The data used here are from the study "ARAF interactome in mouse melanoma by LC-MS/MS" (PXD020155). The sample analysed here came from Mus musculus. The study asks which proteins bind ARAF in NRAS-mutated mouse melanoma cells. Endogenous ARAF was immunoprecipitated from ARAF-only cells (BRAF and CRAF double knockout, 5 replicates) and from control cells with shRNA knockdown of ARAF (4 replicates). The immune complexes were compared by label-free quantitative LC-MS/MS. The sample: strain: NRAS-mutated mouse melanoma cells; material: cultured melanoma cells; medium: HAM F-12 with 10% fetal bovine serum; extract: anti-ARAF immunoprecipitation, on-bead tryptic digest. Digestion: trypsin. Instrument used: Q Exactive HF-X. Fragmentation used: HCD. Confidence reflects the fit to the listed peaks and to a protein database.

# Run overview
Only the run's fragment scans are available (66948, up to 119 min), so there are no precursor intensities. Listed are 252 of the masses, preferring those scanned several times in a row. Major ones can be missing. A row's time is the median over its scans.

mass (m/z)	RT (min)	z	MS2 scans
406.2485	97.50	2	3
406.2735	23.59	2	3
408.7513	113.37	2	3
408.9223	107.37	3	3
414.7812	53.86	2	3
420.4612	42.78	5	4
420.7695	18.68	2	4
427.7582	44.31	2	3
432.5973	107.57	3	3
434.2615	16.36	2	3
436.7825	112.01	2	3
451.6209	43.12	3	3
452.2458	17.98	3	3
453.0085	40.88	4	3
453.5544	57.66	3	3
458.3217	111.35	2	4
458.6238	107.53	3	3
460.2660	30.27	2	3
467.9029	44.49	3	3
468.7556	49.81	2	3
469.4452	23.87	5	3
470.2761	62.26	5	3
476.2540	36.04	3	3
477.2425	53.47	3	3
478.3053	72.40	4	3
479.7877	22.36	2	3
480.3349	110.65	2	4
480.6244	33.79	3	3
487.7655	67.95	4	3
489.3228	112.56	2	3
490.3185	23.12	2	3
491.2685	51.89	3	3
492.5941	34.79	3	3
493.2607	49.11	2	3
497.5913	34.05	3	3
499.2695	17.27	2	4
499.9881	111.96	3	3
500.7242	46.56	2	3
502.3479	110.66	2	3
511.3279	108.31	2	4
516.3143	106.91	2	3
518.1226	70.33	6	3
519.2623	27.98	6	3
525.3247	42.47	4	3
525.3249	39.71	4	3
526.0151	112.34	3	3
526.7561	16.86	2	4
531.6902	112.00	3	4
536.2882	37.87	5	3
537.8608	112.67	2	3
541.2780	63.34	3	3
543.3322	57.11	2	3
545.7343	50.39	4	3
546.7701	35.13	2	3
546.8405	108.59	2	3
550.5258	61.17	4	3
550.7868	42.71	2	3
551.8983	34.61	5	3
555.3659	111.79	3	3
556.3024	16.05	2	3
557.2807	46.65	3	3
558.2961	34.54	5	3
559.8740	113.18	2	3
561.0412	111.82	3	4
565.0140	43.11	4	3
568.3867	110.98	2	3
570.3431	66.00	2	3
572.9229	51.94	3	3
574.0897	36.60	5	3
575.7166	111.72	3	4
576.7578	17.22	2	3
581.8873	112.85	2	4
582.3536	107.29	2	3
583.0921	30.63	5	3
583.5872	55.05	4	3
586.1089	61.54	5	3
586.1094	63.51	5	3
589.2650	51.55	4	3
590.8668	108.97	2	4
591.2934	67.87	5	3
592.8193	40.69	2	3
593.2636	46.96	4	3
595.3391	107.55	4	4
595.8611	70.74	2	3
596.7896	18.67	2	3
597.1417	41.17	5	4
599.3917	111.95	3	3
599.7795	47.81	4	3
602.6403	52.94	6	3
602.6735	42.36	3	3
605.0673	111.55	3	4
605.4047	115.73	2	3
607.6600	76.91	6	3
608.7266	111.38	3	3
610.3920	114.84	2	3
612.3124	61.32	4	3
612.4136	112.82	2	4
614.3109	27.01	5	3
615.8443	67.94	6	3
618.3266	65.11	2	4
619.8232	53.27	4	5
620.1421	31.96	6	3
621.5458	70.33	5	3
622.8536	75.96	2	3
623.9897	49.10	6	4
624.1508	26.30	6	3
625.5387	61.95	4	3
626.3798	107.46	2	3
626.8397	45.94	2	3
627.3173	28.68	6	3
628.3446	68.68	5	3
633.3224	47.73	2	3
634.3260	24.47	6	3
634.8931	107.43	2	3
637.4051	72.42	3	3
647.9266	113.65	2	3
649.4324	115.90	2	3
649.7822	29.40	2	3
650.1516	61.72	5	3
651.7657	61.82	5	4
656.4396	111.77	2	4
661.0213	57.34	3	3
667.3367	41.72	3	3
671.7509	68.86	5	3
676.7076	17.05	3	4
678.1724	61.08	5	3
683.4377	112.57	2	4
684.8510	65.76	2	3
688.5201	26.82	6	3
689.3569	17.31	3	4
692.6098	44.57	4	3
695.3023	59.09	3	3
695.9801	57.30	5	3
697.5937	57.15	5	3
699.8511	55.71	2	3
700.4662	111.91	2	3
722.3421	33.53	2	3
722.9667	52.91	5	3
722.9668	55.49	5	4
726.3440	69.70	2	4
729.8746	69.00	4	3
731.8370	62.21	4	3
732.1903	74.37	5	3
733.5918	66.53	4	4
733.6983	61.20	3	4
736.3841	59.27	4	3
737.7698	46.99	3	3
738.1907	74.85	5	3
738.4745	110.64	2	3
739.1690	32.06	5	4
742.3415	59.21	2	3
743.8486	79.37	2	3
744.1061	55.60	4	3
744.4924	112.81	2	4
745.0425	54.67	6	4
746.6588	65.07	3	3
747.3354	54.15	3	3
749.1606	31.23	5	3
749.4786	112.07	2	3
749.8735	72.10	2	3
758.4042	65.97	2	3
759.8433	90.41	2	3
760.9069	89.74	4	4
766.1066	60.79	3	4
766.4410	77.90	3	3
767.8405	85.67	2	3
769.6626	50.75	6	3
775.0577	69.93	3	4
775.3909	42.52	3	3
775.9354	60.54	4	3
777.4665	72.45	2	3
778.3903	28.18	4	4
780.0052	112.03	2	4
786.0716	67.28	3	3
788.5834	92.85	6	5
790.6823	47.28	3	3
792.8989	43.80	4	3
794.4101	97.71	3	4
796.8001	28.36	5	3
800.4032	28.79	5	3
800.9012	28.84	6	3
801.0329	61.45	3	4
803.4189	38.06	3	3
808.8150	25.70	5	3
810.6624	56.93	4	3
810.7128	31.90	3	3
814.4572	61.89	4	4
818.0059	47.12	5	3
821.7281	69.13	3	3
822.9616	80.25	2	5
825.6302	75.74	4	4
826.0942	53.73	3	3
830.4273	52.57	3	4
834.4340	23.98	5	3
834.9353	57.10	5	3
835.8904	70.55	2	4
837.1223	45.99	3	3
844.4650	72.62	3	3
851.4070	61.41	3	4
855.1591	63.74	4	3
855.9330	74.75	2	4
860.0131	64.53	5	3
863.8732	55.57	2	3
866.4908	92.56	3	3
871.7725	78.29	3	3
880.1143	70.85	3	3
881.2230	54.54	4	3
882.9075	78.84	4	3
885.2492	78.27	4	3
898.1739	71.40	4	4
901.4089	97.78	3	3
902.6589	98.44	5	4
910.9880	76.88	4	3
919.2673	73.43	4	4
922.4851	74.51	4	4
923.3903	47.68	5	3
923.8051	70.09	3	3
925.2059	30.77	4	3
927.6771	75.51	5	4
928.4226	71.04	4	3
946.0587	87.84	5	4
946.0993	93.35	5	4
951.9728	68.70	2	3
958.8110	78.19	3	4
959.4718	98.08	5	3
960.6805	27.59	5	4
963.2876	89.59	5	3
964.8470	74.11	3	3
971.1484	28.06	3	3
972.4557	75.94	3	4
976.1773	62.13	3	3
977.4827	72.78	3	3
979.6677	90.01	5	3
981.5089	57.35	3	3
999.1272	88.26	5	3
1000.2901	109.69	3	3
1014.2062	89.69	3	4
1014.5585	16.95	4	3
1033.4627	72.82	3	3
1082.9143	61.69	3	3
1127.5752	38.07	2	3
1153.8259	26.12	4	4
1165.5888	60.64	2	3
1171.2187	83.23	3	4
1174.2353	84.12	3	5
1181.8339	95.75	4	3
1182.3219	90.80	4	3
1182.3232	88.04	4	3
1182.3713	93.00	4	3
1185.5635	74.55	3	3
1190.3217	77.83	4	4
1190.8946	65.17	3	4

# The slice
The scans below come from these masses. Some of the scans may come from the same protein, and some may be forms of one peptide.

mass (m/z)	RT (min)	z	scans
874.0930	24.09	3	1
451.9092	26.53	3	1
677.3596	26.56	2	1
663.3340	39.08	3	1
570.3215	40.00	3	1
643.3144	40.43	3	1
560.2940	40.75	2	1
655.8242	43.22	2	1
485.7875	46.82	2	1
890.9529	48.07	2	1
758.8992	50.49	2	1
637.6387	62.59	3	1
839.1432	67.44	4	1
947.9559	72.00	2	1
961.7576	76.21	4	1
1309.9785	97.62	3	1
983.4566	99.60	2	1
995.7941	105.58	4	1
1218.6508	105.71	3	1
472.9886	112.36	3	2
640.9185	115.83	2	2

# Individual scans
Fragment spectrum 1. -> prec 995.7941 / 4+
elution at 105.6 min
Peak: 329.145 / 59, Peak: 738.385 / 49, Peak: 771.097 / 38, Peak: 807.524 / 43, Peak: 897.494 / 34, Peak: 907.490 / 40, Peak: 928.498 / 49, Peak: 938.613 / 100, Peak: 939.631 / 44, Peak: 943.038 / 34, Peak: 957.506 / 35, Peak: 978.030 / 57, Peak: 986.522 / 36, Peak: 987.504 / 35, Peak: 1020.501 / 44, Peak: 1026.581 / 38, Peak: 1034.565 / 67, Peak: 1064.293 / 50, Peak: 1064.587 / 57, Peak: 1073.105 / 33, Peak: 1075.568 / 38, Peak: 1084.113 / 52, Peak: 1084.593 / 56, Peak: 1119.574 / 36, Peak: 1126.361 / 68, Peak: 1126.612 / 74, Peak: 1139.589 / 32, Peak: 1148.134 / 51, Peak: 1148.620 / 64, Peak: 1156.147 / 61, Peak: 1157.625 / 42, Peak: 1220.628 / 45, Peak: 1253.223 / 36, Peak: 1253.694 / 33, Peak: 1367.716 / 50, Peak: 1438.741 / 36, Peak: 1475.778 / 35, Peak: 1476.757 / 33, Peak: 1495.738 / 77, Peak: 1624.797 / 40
Sequence: HAFEIIHLLTGENPLQVLVNAIINSGPREDSTRIGR (prob. 60%)
Source protein: Small ribosomal subunit protein uS7 (Rps5, P97461), if the peptide is right
Peak labels:
738.39,b13²⁺
907.49,b16²⁺
928.50,y17²⁺
978.03,y18²⁺
1034.57,y19²⁺
1084.11,y20²⁺
1148.13,y21²⁺
1253.22,y23²⁺
1475.78,b13

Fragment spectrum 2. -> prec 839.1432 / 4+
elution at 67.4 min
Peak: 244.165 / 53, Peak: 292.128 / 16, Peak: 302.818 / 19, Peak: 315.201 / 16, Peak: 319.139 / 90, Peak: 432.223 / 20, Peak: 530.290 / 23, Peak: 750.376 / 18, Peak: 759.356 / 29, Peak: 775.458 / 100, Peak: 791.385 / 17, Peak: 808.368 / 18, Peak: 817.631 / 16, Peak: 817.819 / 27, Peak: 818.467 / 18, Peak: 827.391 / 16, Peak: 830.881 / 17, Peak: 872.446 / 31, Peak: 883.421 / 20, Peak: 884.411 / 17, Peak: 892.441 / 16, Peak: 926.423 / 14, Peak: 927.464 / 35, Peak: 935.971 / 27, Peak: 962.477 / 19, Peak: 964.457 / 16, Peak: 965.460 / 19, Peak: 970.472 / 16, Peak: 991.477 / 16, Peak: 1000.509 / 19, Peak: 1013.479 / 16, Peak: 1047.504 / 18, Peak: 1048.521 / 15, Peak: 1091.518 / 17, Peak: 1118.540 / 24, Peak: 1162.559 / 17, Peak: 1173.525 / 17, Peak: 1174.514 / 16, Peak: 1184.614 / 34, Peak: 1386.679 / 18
Sequence: no confident match

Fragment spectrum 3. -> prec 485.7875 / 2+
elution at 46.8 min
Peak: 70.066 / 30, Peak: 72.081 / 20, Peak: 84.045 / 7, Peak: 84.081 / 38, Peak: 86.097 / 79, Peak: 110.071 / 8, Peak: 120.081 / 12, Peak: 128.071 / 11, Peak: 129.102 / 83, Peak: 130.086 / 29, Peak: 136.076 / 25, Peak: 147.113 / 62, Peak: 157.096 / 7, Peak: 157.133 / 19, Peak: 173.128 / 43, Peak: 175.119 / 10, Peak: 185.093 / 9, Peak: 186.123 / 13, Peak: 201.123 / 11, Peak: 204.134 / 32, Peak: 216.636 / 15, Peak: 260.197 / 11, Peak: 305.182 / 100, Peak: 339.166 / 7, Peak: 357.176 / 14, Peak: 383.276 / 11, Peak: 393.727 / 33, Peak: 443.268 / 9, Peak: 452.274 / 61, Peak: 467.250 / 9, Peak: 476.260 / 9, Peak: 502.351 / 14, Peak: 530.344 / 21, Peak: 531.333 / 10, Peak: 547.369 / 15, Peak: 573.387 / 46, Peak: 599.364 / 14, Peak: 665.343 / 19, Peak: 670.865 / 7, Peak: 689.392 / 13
Sequence: ALPSASLVGR (prob. 65%)
Source protein: Death-inducer obliterator 1 (Dido1, Q8C9B9), if the peptide is right
Peak labels:
70.07,immonium P
72.08,immonium V
86.10,immonium L/I
157.13,a2
175.12,y1
393.73,y8²⁺
531.33,y5
689.39,y7

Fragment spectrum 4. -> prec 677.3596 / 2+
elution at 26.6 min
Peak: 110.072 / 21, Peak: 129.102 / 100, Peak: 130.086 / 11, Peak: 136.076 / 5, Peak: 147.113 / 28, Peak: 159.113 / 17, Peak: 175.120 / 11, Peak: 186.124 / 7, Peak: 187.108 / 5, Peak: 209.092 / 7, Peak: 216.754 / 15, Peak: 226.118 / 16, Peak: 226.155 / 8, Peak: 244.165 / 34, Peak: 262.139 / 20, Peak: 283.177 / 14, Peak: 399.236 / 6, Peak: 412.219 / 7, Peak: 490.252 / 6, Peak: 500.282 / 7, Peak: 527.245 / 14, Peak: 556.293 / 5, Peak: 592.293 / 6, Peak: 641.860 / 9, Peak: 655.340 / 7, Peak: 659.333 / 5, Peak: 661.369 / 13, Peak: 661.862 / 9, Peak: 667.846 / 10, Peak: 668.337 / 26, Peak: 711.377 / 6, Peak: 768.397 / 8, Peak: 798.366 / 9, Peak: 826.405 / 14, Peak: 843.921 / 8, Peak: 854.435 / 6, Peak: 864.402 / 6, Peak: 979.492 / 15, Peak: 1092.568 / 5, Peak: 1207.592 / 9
Sequence: LERTPNGPNIDK (prob. 99%)
Source protein: Heat shock protein 105 kDa (Hsph1, Q61699)
Peak labels:
129.10,y1-H2O
130.09,y1-NH3
147.11,y1
262.14,y2
399.24,b3
490.25,b9²⁺
500.28,b4
556.29,y10²⁺
711.38,b6
768.40,b7
854.44,y8
979.49,b9
1092.57,b10
1207.59,b11

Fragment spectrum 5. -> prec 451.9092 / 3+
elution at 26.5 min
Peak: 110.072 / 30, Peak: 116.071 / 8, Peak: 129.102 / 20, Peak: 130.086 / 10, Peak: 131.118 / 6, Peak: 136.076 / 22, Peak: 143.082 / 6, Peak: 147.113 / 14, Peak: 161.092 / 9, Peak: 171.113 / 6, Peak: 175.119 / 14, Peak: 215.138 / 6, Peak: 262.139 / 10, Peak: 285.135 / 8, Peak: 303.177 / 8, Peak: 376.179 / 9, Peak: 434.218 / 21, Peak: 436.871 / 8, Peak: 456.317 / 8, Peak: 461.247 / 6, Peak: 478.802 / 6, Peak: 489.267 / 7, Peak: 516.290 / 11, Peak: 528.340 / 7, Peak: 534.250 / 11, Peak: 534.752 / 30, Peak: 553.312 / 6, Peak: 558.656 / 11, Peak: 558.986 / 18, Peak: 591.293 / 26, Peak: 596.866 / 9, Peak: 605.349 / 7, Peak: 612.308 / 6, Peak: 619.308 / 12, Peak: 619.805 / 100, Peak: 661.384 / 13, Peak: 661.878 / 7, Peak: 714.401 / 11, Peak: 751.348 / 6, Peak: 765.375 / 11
Sequence: LERTPNGPNIDK (prob. 90%)
Source protein: Heat shock protein 105 kDa (Hsph1, Q61699)
Peak labels:
129.10,y1-H2O
130.09,y1-NH3
147.11,y1
215.14,a2
262.14,y2
489.27,y4
612.31,y11-NH3²⁺

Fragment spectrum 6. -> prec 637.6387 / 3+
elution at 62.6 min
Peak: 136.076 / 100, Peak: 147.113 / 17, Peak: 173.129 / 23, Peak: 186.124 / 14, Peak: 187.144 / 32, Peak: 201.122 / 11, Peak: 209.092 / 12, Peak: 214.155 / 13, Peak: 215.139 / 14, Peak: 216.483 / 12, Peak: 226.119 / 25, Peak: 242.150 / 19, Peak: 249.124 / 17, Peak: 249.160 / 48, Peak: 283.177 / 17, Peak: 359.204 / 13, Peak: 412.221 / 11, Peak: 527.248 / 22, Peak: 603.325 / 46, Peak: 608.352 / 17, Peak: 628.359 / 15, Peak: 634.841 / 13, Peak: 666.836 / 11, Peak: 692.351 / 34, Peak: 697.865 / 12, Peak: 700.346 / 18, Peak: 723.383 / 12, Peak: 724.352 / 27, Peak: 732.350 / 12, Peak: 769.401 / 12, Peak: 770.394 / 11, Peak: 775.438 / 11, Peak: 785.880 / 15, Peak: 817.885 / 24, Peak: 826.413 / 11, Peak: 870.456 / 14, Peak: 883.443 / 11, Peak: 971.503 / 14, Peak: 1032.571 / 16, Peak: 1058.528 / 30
Sequence: YLGGSM[+15.9949]DLSTFDFRTGK (prob. 90%)
Source protein: Methyl-CpG-binding domain protein 3 (Mbd3, Q9Z2D8)
Peak labels:
136.08,immonium Y
147.11,y1
186.12,y2-H2O
249.16,a2
608.35,y5
723.38,y6
785.88,y15-CH4SO²⁺
817.89,y15²⁺
870.46,y7
971.50,y8
1058.53,y9

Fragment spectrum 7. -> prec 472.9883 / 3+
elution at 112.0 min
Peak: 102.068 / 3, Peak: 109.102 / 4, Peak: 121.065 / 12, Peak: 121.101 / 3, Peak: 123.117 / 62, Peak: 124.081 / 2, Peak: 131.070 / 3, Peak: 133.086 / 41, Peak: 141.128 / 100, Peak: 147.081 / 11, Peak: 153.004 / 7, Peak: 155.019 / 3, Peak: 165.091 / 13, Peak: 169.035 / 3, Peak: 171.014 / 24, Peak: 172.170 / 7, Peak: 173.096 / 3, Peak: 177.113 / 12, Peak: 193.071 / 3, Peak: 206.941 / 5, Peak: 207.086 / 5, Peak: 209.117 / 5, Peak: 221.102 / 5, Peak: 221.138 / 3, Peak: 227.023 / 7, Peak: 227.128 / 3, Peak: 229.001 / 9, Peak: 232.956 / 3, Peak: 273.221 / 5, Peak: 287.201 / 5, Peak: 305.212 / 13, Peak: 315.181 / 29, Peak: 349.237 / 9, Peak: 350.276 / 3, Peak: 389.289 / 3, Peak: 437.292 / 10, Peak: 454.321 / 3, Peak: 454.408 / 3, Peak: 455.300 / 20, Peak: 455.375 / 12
Sequence: unidentified

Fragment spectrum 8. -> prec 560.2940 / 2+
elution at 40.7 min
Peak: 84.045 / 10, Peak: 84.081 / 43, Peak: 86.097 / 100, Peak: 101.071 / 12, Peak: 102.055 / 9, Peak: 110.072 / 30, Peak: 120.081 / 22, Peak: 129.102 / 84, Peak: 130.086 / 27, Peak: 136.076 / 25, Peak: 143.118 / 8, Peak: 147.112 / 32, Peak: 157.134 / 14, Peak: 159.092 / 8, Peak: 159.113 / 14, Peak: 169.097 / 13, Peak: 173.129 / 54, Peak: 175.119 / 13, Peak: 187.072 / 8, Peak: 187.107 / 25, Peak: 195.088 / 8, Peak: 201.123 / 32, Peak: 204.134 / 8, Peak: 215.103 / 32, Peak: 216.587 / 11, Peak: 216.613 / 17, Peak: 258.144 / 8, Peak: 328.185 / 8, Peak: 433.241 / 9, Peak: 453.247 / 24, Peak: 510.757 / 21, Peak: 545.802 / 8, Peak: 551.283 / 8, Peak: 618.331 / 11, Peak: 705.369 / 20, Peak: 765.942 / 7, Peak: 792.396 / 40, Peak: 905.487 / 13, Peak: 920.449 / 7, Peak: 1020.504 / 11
Sequence: VDLSSWREK (prob. 99%)
Source protein: Guanine nucleotide-binding protein-like 1 (Gnl1, P36916)
Peak labels:
84.05,immonium E-H2O
84.08,immonium K-NH3
86.10,immonium L/I
102.06,immonium E
129.10,y1-H2O
130.09,y1-NH3
147.11,y1
159.09,immonium W
173.13,int. LS-CO
187.11,a2
201.12,int. LS
215.10,b2
258.14,y2-H2O
328.19,b3
453.25,y7²⁺
510.76,y8²⁺
551.28,prec-H2O²⁺
618.33,y4
705.37,y5
792.40,y6
905.49,y7
1020.50,y8

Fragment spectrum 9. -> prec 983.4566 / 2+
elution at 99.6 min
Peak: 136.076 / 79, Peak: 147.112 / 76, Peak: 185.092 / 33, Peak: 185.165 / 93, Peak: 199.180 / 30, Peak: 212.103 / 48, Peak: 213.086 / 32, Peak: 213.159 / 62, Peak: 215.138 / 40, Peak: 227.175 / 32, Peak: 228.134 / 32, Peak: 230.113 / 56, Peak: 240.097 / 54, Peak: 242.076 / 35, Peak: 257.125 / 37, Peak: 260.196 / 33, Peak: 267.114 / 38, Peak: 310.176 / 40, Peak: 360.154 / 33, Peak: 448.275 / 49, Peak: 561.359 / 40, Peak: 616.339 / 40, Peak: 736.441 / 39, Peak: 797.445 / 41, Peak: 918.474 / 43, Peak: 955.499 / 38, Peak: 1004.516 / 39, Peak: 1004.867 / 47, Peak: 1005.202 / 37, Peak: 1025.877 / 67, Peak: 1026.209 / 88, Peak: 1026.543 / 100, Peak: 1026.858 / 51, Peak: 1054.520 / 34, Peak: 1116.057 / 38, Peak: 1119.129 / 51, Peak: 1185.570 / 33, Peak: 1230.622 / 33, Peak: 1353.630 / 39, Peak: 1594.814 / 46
Sequence: unknown

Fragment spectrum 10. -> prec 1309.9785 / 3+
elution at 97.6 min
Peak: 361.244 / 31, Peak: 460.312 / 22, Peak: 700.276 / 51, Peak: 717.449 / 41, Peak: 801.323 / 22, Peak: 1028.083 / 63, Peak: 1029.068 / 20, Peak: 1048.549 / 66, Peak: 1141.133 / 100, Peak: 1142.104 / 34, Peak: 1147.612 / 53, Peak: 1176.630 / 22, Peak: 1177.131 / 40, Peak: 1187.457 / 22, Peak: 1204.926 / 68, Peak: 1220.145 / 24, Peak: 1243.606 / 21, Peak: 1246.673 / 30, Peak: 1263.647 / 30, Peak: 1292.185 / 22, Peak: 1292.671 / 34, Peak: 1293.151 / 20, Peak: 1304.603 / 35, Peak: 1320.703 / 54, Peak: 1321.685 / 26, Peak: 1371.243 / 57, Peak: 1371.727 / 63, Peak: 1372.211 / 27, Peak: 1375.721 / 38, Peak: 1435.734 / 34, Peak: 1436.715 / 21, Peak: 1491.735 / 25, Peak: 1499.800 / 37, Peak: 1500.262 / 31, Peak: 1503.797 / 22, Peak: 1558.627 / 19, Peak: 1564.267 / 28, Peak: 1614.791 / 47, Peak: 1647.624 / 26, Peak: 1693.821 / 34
Sequence: AEDPEGTTEQETGGSSAPEPLEVIKEVVSEDGTVVTIK (prob. 99%)
Source protein: Kelch domain-containing protein 4 (Klhdc4, Q921I2)
Peak labels:
361.24,y3
460.31,y4
700.28,b7
717.45,y7
801.32,b8
1028.08,y19²⁺
1048.55,y10
1141.13,y21²⁺
1147.61,y11
1176.63,y22²⁺
1177.13,y22²⁺ isotope
1187.46,b11
1204.93,y35³⁺
1220.15,y23²⁺
1246.67,y12
1292.19,y25²⁺
1320.70,y26²⁺
1371.24,y27²⁺
1375.72,y13
1435.73,y28²⁺
1499.80,y29²⁺
1503.80,y14
1558.63,b16-H2O
1614.79,y31²⁺

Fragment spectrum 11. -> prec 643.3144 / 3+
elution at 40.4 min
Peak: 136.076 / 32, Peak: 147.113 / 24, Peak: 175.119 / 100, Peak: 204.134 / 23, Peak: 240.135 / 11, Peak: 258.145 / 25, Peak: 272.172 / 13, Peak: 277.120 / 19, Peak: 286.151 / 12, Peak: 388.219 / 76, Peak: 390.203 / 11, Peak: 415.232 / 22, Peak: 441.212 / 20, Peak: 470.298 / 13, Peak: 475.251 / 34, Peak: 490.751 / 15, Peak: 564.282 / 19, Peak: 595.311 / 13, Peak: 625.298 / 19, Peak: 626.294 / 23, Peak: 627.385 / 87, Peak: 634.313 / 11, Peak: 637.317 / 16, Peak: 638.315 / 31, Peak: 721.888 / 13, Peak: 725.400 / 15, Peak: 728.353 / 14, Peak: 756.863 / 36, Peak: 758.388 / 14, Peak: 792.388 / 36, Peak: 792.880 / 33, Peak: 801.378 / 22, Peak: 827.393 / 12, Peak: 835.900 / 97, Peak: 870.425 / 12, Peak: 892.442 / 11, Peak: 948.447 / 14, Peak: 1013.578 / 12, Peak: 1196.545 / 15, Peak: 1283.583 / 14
Sequence: SGLSAGHRDVFYYSPSGK (prob. 99%)
Source protein: Methyl-CpG-binding domain protein 3 (Mbd3, Q9Z2D8)
Peak labels:
136.08,immonium Y
147.11,y1
204.13,y2
240.14,b3-H2O
258.15,b3
388.22,y4
441.21,b9²⁺
475.25,y5
490.75,b10²⁺
564.28,b11²⁺
637.32,prec-H2O³⁺
638.32,y6
728.35,y12²⁺
756.86,y13²⁺
792.39,y14²⁺
801.38,y7
827.39,y15-NH3²⁺
835.90,y15²⁺
892.44,y16²⁺
948.45,y8

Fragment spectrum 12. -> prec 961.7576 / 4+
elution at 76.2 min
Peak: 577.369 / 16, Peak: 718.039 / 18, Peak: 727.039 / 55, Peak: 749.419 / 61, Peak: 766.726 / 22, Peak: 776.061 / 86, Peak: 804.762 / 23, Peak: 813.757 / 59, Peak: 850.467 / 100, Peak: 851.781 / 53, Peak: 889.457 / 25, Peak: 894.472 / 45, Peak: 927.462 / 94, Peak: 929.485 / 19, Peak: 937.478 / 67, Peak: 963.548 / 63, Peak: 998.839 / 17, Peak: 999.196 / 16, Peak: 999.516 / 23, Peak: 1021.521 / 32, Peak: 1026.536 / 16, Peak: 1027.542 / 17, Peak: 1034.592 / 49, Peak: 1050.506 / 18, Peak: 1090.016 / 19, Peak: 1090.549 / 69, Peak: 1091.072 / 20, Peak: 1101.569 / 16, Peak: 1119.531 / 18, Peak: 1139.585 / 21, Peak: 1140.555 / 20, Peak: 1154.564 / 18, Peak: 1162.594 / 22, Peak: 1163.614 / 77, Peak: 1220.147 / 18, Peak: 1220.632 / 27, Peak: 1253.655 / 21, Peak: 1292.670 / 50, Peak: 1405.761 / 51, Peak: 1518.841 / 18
Sequence: DGSVAIASKPREVREFNGQHFILEEAITGDFALVK (prob. 90%)
Source protein: Succinyl-CoA:3-ketoacid coenzyme A transferase 1, mitochondrial (Oxct1, Q9D0K2)
Peak labels:
577.37,y5
727.04,b20³⁺
749.42,y7
776.06,b21³⁺
813.76,b22³⁺
850.47,y8
894.47,b24³⁺
937.48,b25³⁺
963.55,y9
998.84,b27³⁺
1021.52,b19²⁺
1034.59,y10
1154.56,b21-H2O²⁺
1162.59,b32³⁺
1163.61,y11
1220.15,b22²⁺
1292.67,y12
1405.76,y13
1518.84,y14

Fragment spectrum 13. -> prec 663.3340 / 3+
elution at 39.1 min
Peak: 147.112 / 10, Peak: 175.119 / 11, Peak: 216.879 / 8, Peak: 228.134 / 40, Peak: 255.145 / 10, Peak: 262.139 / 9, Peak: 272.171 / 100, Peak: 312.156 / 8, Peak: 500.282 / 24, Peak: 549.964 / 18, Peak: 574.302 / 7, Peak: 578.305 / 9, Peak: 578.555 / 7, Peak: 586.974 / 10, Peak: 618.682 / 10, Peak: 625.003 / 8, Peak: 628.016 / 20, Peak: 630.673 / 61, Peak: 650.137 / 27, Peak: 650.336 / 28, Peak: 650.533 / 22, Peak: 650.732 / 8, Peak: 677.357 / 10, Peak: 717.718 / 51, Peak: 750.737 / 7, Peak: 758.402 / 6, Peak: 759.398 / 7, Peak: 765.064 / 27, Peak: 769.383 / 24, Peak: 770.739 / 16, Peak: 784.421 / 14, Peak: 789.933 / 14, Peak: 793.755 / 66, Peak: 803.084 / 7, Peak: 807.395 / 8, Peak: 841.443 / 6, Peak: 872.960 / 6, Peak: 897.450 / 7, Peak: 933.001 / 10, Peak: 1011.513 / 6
Sequence: IES[+79.9663]PKLERTPNGPNIDK (prob. 65%)
Source protein: Heat shock protein 105 kDa (Hsph1, Q61699), if the peptide is right
Peak labels:
147.11,y1
262.14,y2
312.16,b3-H3PO4
630.67,prec-H3PO4³⁺
677.36,y12²⁺
758.40,b14-H3PO4²⁺
789.93,y14²⁺

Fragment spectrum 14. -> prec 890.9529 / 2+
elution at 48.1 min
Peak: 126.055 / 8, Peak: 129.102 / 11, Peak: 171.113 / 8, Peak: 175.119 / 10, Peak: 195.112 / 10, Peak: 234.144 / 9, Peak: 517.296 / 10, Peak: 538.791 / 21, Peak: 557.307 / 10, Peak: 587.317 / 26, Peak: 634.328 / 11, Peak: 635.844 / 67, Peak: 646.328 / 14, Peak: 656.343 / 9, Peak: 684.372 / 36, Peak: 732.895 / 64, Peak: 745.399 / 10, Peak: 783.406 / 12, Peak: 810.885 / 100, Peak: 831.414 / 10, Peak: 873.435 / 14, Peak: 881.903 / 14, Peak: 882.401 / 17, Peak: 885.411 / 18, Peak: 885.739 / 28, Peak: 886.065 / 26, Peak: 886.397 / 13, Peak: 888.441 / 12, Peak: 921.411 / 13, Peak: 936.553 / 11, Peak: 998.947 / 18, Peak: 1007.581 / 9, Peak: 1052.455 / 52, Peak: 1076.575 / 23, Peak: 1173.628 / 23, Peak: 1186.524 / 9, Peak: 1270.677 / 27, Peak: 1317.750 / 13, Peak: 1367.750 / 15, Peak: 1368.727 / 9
Sequence: VAEDETEAGVKFTGLSK (prob. 90%)
Source protein: Amino acid transporter heavy chain SLC3A2 (Slc3a2, P10852)
Peak labels:
129.10,y1-H2O
171.11,b2
234.14,y2
936.55,y9
1007.58,y10

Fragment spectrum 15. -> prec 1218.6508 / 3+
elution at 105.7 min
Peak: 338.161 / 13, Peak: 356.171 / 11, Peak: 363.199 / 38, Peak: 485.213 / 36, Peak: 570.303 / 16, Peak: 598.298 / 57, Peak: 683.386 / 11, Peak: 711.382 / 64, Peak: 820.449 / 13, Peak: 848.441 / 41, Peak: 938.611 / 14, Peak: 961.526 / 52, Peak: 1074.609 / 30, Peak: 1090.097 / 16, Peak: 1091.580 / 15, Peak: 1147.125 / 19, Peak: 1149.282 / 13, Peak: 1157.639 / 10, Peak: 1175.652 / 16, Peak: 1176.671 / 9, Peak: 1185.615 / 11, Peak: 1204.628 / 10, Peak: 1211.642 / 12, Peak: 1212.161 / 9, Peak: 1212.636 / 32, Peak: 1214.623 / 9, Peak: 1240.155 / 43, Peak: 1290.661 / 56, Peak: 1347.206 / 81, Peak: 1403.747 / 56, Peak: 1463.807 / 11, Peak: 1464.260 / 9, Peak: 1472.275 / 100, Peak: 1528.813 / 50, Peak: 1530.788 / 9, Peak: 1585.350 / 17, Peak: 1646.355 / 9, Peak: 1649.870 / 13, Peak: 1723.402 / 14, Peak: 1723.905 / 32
Sequence: HAFEIIHLLTGENPLQVLVNAIINSGPREDSTR (prob. 90%)
Source protein: Small ribosomal subunit protein uS7 (Rps5, P97461)
Peak labels:
338.16,b3-H2O
356.17,b3
363.20,y3
485.21,b4
570.30,a5
598.30,b5
683.39,a6
711.38,b6
820.45,a7
848.44,b7
961.53,b8
1074.61,b9
1090.10,y20²⁺
1147.13,y21²⁺
1149.28,y31³⁺
1157.64,b10-H2O
1175.65,b10
1211.64,y22²⁺
1212.16,b22²⁺
1212.64,prec-H2O³⁺
1240.16,y23²⁺
1290.66,y24²⁺
1347.21,y25²⁺
1403.75,y26²⁺
1472.28,y27²⁺
1528.81,y28²⁺
1585.35,y29²⁺
1646.36,b30²⁺
1649.87,y30²⁺
1723.40,y31²⁺
1723.91,y16-H2O

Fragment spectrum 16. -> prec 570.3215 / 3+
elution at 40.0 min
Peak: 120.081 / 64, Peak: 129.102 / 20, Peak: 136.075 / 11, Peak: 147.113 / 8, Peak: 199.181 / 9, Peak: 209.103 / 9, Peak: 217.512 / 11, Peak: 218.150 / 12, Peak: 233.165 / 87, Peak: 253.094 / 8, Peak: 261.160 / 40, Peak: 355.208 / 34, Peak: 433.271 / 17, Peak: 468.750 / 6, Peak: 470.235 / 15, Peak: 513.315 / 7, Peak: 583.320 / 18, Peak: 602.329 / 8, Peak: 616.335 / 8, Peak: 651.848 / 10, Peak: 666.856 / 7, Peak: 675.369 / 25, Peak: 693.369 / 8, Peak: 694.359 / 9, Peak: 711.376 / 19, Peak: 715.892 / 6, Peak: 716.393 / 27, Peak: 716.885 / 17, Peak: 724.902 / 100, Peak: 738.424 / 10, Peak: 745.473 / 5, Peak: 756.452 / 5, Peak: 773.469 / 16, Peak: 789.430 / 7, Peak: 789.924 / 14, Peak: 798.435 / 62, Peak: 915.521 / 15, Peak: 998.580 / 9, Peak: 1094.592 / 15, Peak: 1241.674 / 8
Sequence: LFVIRGSPQQIDHAK (prob. 99%)
Source protein: Far upstream element-binding protein 2 (Khsrp, Q3U0V1)
Peak labels:
120.08,immonium F
129.10,y1-H2O
147.11,y1
209.10,int. HA
218.15,y2
233.17,a2
253.09,int. DH
261.16,b2
355.21,y3
468.75,y8²⁺
470.24,y4
583.32,y5
666.86,y12-NH3²⁺
675.37,y12²⁺
693.37,y6-H2O
694.36,y6-NH3
711.38,y6
715.89,y13-H2O²⁺
716.39,y13-NH3²⁺
724.90,y13²⁺
745.47,a7
773.47,b7
789.43,y14-H2O²⁺
789.92,y14-NH3²⁺
798.44,y14²⁺
998.58,b9

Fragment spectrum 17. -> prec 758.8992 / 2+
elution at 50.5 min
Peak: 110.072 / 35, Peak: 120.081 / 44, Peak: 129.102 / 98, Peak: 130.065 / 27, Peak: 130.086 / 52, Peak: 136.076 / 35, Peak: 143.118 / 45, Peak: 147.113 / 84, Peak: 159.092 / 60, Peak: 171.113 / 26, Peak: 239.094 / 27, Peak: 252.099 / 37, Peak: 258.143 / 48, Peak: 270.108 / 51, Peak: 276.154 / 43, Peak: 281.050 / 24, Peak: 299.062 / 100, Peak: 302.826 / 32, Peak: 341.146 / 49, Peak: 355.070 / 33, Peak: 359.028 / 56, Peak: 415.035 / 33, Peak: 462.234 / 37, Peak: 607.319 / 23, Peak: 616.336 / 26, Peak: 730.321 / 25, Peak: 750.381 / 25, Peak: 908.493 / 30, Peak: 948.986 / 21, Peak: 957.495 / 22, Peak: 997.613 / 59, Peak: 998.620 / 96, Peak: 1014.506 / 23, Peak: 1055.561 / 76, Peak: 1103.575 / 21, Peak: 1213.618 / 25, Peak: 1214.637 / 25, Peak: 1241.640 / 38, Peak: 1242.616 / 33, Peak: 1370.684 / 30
Sequence: AVDQPRQLFWEK (prob. 99%)
Source protein: Methyl-CpG-binding domain protein 3 (Mbd3, Q9Z2D8)
Peak labels:
120.08,immonium F
129.10,y1-H2O
130.09,y1-NH3
143.12,a2
147.11,y1
159.09,immonium W
171.11,b2
258.14,a3
276.15,y2
341.15,int. DQP
462.23,y3
616.34,y9²⁺
750.38,prec-NH3²⁺
908.49,b8
1055.56,b9
1214.64,y9-NH3
1241.64,b10
1370.68,b11

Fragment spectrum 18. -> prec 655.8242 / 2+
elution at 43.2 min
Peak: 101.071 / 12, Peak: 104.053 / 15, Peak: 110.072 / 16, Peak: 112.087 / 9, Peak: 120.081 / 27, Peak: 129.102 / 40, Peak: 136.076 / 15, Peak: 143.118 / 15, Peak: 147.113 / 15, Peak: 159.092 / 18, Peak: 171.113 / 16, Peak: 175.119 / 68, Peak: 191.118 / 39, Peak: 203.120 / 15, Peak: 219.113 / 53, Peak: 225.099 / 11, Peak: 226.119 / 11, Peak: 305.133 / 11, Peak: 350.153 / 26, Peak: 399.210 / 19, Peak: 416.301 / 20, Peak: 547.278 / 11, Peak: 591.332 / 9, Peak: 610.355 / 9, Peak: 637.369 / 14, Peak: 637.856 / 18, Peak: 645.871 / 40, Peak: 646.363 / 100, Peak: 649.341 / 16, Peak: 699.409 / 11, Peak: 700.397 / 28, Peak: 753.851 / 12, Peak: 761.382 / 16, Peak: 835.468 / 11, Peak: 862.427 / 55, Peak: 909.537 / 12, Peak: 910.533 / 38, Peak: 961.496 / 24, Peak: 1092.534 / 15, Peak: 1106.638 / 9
Sequence: AFMVTDDDIRK (prob. 99%)
Source protein: Methyl-CpG-binding domain protein 3 (Mbd3, Q9Z2D8)
Peak labels:
104.05,immonium M
112.09,immonium R-NH3
120.08,immonium F
129.10,y1-H2O
147.11,y1
191.12,a2
219.11,b2
350.15,b3
416.30,y3
761.38,y6
862.43,y7
961.50,y8
1092.53,y9

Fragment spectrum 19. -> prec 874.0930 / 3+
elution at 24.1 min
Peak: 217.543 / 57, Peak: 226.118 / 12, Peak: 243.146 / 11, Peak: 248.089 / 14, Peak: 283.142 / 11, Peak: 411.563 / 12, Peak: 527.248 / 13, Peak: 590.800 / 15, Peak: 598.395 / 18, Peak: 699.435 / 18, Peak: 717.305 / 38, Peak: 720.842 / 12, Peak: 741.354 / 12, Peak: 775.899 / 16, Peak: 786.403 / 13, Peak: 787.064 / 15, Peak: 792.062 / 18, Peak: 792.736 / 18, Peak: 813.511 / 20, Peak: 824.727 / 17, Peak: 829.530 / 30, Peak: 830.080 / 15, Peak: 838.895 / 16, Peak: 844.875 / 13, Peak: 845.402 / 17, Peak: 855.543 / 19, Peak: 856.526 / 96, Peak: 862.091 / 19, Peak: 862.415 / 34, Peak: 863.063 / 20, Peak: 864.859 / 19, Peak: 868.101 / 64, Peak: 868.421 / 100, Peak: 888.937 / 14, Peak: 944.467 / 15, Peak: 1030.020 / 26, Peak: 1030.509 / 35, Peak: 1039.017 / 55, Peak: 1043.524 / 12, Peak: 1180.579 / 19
Sequence: unassigned

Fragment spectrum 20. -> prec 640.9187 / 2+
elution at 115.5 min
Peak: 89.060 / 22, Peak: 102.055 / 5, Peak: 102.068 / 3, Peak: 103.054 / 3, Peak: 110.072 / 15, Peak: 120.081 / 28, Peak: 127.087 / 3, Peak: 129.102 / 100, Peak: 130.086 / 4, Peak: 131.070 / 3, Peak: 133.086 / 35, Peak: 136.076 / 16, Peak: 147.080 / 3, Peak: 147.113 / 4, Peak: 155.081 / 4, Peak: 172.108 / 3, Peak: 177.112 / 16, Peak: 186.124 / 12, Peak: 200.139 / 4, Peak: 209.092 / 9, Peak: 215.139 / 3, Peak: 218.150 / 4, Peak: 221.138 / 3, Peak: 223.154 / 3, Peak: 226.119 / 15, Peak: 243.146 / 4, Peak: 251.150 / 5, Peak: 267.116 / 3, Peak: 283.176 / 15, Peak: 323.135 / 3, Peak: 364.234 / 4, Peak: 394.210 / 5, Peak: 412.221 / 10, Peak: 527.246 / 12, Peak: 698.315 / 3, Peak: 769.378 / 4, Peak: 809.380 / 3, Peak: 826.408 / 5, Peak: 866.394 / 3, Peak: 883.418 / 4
Sequence: none found

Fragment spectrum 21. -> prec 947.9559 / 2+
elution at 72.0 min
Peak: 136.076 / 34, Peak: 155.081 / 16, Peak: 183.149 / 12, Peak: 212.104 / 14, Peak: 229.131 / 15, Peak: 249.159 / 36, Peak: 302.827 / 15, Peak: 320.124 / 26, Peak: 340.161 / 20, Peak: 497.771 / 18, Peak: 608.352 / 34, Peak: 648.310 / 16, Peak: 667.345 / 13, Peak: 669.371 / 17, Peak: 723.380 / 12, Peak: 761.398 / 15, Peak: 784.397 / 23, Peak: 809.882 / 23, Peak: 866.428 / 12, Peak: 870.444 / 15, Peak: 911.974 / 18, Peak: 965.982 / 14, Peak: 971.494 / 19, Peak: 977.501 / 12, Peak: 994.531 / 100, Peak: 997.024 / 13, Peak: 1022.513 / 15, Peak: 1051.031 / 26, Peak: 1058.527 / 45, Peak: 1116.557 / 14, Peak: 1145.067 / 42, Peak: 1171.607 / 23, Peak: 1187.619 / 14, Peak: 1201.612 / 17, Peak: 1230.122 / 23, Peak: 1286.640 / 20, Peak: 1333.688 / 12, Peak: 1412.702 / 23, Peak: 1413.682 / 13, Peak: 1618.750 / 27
Compared with scan 6, this peptide measures about 16.00 Da lighter. Shared peaks include that scan's y5, y6, y7, y8 and y9. Moved by the same mass, divided by the ion's charge: that scan's y15²⁺ to 809.88.
Sequence: YLGGSMDLSTFDFRTGK (prob. 99%)
Source protein: Methyl-CpG-binding domain protein 3 (Mbd3, Q9Z2D8)
Peak labels:
136.08,immonium Y
249.16,a2
608.35,y5
723.38,y6
809.88,y15²⁺
866.43,y16²⁺
870.44,y7
971.49,y8
1058.53,y9
1171.61,y10
1286.64,y11
1618.75,y15
Apparently also in the isolation window: GDFFPPERPQQLPHGLGGIGMGLGPGGQPIDANHLSK (4+), giving b3 320.12, y6 669.37, y7 784.40, y9 994.53, y13 1333.69, b12 1412.70

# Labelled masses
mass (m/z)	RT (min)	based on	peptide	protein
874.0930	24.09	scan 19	no label	-
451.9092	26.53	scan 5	LERTPNGPNIDK	Hsph1
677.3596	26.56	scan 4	LERTPNGPNIDK	Hsph1
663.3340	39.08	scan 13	IES[+79.9663]PKLERTPNGPNIDK (uncertain)	Hsph1, if the peptide is right
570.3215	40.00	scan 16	LFVIRGSPQQIDHAK	Khsrp
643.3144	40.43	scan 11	SGLSAGHRDVFYYSPSGK	Mbd3
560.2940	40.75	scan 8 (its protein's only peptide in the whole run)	VDLSSWREK	Gnl1 (rests on one peptide)
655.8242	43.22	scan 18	AFMVTDDDIRK	Mbd3
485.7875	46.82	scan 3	ALPSASLVGR (uncertain)	Dido1, if the peptide is right
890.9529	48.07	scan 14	VAEDETEAGVKFTGLSK	Slc3a2
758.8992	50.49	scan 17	AVDQPRQLFWEK	Mbd3
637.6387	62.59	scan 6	YLGGSM[+15.9949]DLSTFDFRTGK	Mbd3
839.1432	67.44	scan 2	no label	-
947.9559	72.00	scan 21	YLGGSMDLSTFDFRTGK	Mbd3
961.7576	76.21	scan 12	DGSVAIASKPREVREFNGQHFILEEAITGDFALVK	Oxct1
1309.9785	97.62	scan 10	AEDPEGTTEQETGGSSAPEPLEVIKEVVSEDGTVVTIK	Klhdc4
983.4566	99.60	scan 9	no label	-
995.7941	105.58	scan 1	HAFEIIHLLTGENPLQVLVNAIINSGPREDSTRIGR (uncertain)	Rps5, if the peptide is right
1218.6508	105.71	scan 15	HAFEIIHLLTGENPLQVLVNAIINSGPREDSTR	Rps5
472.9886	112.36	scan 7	no label	-
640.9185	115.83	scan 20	no label	-

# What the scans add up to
- Scans 6, 11, 17, 18 and 21: 4 peptides of Methyl-CpG-binding domain protein 3 (Mbd3, Q9Z2D8). These scans cover residues 24-41, 52-68, 130-141 and 217-227 of its 285 residues.